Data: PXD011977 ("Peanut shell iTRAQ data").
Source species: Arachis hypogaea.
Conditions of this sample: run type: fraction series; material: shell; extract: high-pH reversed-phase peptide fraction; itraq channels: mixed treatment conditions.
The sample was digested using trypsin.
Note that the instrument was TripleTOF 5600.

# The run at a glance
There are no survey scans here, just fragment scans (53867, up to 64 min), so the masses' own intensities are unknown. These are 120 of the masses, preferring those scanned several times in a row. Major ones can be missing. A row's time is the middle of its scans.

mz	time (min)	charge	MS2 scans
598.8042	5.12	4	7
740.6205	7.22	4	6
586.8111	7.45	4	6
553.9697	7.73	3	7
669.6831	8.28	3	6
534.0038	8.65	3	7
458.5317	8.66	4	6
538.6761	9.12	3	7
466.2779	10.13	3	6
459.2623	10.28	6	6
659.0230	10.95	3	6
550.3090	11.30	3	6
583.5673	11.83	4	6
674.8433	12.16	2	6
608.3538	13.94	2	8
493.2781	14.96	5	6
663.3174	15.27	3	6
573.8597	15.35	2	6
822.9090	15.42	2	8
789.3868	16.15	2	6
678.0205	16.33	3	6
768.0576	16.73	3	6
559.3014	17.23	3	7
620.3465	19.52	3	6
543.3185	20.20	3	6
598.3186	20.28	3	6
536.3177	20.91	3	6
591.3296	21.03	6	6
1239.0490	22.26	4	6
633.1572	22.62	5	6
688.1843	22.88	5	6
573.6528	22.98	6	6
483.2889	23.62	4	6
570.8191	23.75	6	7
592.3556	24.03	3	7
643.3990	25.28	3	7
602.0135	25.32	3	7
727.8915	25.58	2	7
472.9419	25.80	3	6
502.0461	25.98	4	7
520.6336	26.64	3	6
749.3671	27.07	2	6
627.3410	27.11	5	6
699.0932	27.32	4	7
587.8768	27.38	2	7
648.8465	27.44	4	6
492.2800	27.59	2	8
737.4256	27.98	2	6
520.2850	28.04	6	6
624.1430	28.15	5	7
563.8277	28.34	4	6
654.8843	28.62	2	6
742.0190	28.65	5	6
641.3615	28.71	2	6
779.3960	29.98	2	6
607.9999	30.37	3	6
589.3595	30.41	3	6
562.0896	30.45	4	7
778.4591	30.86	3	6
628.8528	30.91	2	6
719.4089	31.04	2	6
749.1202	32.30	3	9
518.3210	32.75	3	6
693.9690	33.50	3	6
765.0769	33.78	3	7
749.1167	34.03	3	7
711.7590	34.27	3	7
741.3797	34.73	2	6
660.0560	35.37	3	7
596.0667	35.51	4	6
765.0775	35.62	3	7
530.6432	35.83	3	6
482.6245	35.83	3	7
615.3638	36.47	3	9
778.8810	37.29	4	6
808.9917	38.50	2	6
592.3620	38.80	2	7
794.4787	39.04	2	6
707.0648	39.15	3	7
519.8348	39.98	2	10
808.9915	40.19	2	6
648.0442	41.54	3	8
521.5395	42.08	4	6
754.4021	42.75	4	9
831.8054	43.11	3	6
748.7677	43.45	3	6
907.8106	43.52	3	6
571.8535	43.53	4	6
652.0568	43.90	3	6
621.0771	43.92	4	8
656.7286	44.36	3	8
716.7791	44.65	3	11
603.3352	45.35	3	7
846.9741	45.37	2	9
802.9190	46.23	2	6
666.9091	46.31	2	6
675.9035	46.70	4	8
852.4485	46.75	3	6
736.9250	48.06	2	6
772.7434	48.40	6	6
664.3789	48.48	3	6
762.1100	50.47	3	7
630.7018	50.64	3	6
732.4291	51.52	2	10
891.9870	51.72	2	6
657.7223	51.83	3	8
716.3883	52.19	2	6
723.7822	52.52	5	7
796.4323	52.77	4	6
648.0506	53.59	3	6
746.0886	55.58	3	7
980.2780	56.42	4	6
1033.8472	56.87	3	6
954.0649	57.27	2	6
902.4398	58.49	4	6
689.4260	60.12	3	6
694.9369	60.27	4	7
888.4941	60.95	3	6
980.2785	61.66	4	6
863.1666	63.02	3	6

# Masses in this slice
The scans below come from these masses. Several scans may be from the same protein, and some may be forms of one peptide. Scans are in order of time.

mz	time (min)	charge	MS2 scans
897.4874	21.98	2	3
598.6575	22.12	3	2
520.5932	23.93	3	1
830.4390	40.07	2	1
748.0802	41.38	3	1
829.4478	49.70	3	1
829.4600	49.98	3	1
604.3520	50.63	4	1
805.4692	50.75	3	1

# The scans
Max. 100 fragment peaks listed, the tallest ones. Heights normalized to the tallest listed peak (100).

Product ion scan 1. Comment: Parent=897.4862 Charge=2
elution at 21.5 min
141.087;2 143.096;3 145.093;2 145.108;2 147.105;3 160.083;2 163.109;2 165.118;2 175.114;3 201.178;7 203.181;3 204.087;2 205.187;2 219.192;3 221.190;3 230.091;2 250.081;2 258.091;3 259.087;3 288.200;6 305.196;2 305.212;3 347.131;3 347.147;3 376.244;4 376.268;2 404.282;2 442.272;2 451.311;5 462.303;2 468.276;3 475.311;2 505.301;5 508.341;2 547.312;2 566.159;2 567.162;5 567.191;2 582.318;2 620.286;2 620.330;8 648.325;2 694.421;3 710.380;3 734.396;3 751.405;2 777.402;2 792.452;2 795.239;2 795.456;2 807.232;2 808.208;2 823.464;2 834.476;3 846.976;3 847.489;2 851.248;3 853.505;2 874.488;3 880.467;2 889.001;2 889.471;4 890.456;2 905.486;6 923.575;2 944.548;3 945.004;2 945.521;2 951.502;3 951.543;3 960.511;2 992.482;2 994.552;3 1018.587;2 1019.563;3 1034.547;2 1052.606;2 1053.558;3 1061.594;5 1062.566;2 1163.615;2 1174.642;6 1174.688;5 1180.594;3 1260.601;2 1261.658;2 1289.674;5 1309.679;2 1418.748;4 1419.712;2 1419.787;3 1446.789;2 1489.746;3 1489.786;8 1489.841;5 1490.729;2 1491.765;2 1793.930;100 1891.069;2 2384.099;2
Assignment: [+304.2054]-AEDITAIQTESGVR (prob. 90%)
Identified fragments: 305.212 -> intact tag | 376.244 -> b1 | 505.301 -> b2 | 620.330 -> b3 | 648.325 -> y6 | 889.471 -> y8 | 905.486 -> b6 | 960.511 -> y9 | 1018.587 -> b7 | 1174.642 -> y11 | 1289.674 -> y12

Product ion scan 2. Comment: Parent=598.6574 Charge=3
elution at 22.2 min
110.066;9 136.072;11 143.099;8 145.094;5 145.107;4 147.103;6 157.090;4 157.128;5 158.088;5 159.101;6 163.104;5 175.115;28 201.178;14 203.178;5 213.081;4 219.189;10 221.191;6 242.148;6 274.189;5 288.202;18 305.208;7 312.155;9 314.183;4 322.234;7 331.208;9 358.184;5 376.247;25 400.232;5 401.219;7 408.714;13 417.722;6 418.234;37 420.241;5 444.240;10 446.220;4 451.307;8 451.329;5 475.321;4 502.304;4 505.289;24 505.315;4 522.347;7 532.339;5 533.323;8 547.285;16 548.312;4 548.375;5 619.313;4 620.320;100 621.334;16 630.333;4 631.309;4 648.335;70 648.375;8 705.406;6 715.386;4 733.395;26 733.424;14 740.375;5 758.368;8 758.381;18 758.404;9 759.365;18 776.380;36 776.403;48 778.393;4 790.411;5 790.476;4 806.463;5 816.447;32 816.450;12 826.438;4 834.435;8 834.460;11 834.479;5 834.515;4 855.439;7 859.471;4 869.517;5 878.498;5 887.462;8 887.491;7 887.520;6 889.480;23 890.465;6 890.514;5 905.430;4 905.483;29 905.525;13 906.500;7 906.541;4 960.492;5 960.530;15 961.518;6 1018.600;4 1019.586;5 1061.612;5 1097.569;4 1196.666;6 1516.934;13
Same neutral mass as scan 1, at another charge. Shared peaks include scan 1's b1, b2, b3, b6, y6 and y8.
Assignment: [+304.2054]-AEDITAIQTESGVR (prob. 99%)
Identified fragments: 242.148 -> internal IQ | 274.189 -> y2 | 314.183 -> y3-NH3 | 331.208 -> y3 | 376.247 -> b1 | 400.232 -> y4-H2O | 401.219 -> y4-NH3 | 418.234 -> y4 | 505.289 -> b2 | 547.285 -> y5 | 620.320 -> b3 | 631.309 -> y6-NH3 | 648.335 -> y6 | 705.406 -> a4 | 715.386 -> b4-H2O | 733.395 -> b4 | 758.381 -> y7-H2O | 759.365 -> y7-NH3 | 776.380 -> y7 | 816.447 -> b5-H2O | 834.460 -> b5 | 887.491 -> b6-H2O | 889.480 -> y8 | 905.483 -> b6

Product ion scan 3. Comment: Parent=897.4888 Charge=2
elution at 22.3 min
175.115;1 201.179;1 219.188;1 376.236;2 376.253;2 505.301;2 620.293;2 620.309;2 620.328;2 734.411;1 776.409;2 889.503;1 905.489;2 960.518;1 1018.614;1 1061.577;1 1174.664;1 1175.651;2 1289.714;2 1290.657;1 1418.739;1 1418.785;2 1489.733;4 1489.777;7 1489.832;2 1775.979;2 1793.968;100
The same precursor as scan 1. The peaks in common include that scan's b1, b2, b3, b6, y9 and y11.
Assignment: [+304.2054]-AEDITAIQTESGVR (prob. 90%)
Identified fragments: 376.253 -> b1 | 505.301 -> b2 | 620.328 -> b3 | 776.409 -> y7 | 889.503 -> y8 | 905.489 -> b6 | 960.518 -> y9 | 1061.577 -> y10 | 1174.664 -> y11 | 1289.714 -> y12 | 1418.739 -> y13

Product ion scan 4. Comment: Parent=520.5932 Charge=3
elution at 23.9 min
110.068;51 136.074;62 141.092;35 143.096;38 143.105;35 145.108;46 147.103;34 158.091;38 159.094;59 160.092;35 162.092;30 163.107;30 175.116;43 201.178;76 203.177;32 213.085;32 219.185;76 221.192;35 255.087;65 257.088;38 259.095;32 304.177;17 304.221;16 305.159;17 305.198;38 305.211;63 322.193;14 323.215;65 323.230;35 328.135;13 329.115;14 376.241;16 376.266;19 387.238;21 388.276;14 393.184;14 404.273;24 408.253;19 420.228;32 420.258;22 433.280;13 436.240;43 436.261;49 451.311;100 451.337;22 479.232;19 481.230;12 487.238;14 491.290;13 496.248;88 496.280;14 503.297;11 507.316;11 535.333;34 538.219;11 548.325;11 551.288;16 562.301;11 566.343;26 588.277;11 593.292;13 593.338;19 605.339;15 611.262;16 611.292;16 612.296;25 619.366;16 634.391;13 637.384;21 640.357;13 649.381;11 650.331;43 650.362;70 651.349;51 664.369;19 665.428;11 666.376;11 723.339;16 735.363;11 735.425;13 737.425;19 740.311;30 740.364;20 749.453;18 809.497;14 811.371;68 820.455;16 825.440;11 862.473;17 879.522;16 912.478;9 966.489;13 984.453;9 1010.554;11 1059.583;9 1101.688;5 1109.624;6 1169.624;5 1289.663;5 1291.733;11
Assignment: [+304.2054]-MVDVAEDSSFR (prob. 95%)
Identified fragments: 158.091 -> y1-NH3 | 175.116 -> y1 | 304.177 -> y2-H2O | 305.159 -> y2-NH3 | 305.211 -> intact tag | 322.193 -> y2 | 408.253 -> a1 | 436.261 -> b1 | 479.232 -> y4-NH3 | 496.248 -> y4 | 740.311 -> y6 | 811.371 -> y7 | 820.455 -> b5

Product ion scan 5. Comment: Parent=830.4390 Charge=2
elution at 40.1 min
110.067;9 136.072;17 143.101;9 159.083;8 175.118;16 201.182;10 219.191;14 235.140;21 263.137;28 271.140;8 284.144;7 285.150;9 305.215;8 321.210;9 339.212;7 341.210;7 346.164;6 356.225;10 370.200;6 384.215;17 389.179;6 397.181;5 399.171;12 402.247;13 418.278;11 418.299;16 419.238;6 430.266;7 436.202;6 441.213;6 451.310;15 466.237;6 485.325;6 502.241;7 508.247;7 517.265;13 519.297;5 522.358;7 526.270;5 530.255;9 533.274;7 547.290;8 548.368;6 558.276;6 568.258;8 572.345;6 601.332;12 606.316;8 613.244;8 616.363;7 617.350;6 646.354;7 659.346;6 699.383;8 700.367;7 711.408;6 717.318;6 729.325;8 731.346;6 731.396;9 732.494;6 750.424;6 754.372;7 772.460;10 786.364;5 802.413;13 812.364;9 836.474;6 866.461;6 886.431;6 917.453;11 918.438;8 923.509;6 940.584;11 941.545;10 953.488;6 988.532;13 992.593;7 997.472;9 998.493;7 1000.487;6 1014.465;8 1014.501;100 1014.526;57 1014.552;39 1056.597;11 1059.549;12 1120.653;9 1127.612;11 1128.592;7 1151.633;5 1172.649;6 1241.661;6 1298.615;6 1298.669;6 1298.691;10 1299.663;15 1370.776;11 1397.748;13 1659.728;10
Assignment: VYVGNLPWDVDNIR (prob. 98%)
Identified fragments: 175.118 -> y1 | 235.140 -> a2 | 263.137 -> b2 | 271.140 -> internal VGN | 402.247 -> y3 | 517.265 -> y4 | 533.274 -> b5 | 646.354 -> b6 | 917.453 -> y7 | 997.472 -> y8-NH3 | 1014.501 -> y8 | 1298.669 -> y11

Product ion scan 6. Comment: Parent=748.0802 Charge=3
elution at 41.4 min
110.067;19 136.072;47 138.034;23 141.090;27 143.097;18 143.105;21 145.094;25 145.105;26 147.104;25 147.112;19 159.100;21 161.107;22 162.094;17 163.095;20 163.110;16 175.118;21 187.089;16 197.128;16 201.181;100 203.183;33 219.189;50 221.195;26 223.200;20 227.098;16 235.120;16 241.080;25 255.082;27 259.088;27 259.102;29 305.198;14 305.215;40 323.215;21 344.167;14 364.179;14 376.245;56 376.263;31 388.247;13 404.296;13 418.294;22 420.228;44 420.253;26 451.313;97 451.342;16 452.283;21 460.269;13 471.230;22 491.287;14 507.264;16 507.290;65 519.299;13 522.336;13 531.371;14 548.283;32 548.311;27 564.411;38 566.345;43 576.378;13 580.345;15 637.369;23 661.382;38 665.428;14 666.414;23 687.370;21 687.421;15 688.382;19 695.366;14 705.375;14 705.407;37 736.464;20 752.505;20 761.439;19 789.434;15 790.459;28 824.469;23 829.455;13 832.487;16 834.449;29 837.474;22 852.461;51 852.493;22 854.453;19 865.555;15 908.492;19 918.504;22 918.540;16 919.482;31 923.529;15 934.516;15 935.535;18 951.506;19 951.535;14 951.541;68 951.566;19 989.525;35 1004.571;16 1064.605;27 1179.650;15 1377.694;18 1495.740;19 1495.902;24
Assignment: [+304.2054]-AMPTFVLLNGGTAVDK[+304.2054] (prob. 90%)
Identified fragments: 305.215 -> intact tag | 376.245 -> b1 | 451.313 -> y1 | 507.290 -> b2 | 566.345 -> y2 | 637.369 -> y10-H2O²⁺ | 687.370 -> b4-H2O | 736.464 -> y4 | 824.469 -> a5 | 834.449 -> b5-H2O | 852.461 -> b5 | 923.529 -> a6 | 934.516 -> y7-NH3 | 951.535 -> b6 | 951.541 -> y7 | 1064.605 -> b7

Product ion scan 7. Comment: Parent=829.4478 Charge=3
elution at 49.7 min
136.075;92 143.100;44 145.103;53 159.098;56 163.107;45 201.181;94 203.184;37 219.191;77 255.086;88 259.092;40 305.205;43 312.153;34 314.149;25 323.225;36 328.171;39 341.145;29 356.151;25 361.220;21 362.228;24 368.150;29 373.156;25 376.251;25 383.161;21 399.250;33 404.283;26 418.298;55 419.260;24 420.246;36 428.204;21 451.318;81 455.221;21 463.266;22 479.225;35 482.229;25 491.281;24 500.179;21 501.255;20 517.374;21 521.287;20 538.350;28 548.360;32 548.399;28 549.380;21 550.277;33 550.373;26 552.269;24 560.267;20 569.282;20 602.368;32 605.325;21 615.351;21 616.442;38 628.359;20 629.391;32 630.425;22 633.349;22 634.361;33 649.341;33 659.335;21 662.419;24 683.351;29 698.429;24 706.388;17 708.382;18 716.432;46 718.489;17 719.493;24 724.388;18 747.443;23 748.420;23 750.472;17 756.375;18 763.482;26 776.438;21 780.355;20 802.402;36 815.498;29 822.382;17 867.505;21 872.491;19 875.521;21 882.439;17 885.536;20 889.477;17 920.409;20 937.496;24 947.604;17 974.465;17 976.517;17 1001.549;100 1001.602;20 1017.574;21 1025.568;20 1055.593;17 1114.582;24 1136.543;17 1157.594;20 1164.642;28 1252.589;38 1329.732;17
Assignment: [+304.2054]-GGPISVGEYMSEVLTNPK[+304.2054] (prob. 98%)
Identified fragments: 136.075 -> imm(Y) | 362.228 -> b1 | 419.260 -> b2 | 451.318 -> y1 | 629.391 -> b4 | 662.419 -> y3 | 698.429 -> b5-H2O | 716.432 -> b5 | 815.498 -> b6 | 1001.549 -> b8 | 1025.568 -> y16-H2O²⁺ | 1164.642 -> b9

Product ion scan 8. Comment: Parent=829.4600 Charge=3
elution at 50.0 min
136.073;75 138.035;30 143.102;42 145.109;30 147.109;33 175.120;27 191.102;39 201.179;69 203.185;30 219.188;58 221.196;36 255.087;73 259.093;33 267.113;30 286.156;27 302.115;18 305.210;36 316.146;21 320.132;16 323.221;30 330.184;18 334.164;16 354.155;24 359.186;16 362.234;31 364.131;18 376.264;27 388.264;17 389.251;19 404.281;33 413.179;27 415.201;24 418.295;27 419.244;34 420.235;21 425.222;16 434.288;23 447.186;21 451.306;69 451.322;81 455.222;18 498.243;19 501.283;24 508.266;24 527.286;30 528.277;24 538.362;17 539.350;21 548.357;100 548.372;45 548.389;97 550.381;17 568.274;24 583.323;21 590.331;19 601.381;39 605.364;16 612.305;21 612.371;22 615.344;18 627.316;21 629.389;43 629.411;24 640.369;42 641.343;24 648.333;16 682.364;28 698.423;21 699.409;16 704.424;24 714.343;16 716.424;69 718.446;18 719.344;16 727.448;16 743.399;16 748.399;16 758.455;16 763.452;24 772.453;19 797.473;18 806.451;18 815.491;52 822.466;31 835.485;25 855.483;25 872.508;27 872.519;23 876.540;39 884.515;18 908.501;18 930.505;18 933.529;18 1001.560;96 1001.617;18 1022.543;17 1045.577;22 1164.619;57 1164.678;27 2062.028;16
Same precursor as scan 7 and at about the same time. Recurring here: scan 7's b1, b4, b5, b6, b8, b9 and y1.
Assignment: [+304.2054]-GGPISVGEYMSEVLTNPK[+304.2054] (prob. 99%)
Identified fragments: 305.210 -> intact tag | 362.234 -> b1 | 434.288 -> y1-NH3 | 451.322 -> y1 | 548.372 -> y2 | 629.389 -> b4 | 698.423 -> b5-H2O | 716.424 -> b5 | 743.399 -> y10²⁺ | 763.452 -> y4 | 797.473 -> b6-H2O | 815.491 -> b6 | 872.519 -> b7 | 876.540 -> y5 | 1001.560 -> b8 | 1164.619 -> b9

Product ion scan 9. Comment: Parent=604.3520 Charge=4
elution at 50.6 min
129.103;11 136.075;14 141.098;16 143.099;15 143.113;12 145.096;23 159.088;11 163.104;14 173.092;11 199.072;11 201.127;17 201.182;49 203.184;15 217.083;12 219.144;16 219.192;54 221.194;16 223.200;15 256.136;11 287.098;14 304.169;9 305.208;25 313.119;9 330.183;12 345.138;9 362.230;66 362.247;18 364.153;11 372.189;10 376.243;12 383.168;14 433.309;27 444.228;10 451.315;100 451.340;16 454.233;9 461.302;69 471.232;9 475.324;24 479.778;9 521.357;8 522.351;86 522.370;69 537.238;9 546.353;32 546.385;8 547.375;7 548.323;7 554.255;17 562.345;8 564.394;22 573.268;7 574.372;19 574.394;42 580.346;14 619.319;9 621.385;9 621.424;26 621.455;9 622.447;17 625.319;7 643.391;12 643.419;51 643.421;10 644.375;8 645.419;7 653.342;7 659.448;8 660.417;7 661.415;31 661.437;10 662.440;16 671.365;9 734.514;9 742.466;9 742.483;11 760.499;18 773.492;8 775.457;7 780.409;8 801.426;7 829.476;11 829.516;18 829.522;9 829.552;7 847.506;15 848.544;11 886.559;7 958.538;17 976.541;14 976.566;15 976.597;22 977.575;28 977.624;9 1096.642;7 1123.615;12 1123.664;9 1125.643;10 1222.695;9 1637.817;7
Assignment: [+304.2054]-GVLSVSEFVTAGDNLVAK[+304.2054] (prob. 99%)
Identified fragments: 287.098 -> internal GDN | 345.138 -> internal TAGD | 362.230 -> b1 | 433.309 -> a2 | 451.315 -> y1 | 461.302 -> b2 | 522.351 -> y2 | 546.385 -> a3 | 574.394 -> b3 | 621.424 -> y3 | 643.419 -> b4-H2O | 661.415 -> b4 | 734.514 -> y4 | 742.483 -> b5-H2O | 760.499 -> b5 | 829.516 -> b6-H2O | 847.506 -> b6 | 848.544 -> y5 | 958.538 -> b7-H2O | 976.566 -> b7 | 1123.615 -> b8 | 1222.695 -> b9

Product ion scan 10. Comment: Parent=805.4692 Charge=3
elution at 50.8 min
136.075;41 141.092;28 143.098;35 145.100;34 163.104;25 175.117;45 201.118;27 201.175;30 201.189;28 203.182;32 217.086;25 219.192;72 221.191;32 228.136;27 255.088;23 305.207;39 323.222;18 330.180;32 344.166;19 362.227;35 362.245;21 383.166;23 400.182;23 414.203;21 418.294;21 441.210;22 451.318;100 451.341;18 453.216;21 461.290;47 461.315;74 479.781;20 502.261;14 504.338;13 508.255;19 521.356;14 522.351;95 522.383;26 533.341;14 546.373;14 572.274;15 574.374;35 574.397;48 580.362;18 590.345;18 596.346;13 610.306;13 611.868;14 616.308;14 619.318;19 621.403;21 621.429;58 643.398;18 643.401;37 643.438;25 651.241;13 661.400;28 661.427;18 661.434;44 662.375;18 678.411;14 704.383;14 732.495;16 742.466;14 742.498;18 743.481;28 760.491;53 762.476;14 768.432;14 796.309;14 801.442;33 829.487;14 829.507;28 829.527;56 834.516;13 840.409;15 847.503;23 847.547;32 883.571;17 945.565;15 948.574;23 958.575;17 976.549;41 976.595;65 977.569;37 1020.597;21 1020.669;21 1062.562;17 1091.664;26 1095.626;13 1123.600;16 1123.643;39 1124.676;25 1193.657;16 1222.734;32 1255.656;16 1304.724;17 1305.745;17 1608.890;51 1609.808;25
The same neutral mass as scan 9, in a different charge state and at about the same time. Recurring here: that scan's b3, b4, b5, b6, b7, y1, y2 and y3.
Assignment: [+304.2054]-GVLSVSEFVTAGDNLVAK[+304.2054] (prob. 99%)
Identified fragments: 400.182 -> internal GDNL | 451.318 -> y1 | 522.351 -> y2 | 574.397 -> b3 | 621.429 -> y3 | 643.401 -> b4-H2O | 661.427 -> b4 | 732.495 -> a5 | 742.466 -> b5-H2O | 760.491 -> b5 | 829.507 -> b6-H2O | 847.503 -> b6 | 945.565 -> y6-H2O | 948.574 -> a7 | 976.549 -> b7 | 1020.597 -> y7 | 1123.643 -> b8 | 1305.745 -> b10-H2O

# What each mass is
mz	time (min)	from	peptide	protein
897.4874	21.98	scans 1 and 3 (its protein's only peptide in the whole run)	[+304.2054]-AEDITAIQTESGVR	Rhamnogalacturonase A/B/Epimerase-like pectate lyase domain-containing protein (A0A445DCW4) (rests on one peptide)
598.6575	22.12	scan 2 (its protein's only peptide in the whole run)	[+304.2054]-AEDITAIQTESGVR	Rhamnogalacturonase A/B/Epimerase-like pectate lyase domain-containing protein (A0A445DCW4) (rests on one peptide)
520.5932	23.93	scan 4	[+304.2054]-MVDVAEDSSFR	Protein arginine methyltransferase NDUFAF7 (A0A445E2Y8)
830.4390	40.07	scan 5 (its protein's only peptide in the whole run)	VYVGNLPWDVDNIR	RRM domain-containing protein (A0A445AT93) (rests on one peptide)
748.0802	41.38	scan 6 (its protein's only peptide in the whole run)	[+304.2054]-AMPTFVLLNGGTAVDK[+304.2054]	Thioredoxin domain-containing protein (A0A444Y5J4) (rests on one peptide)
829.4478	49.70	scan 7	[+304.2054]-GGPISVGEYMSEVLTNPK[+304.2054]	Protein arginine methyltransferase NDUFAF7 (A0A445E2Y8)
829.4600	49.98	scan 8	[+304.2054]-GGPISVGEYMSEVLTNPK[+304.2054]	Protein arginine methyltransferase NDUFAF7 (A0A445E2Y8)
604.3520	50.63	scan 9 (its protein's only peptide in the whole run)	[+304.2054]-GVLSVSEFVTAGDNLVAK[+304.2054]	Uncharacterized protein (A0A445AL29) (rests on one peptide)
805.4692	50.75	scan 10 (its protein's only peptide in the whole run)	[+304.2054]-GVLSVSEFVTAGDNLVAK[+304.2054]	Uncharacterized protein (A0A445AL29) (rests on one peptide)

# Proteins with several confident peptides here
- Scans 4, 7 and 8: 2 peptides of Protein arginine methyltransferase NDUFAF7 (Ahy_A03g016273, A0A445E2Y8). These scans cover residues 106-123 and 286-296 of its 491 residues.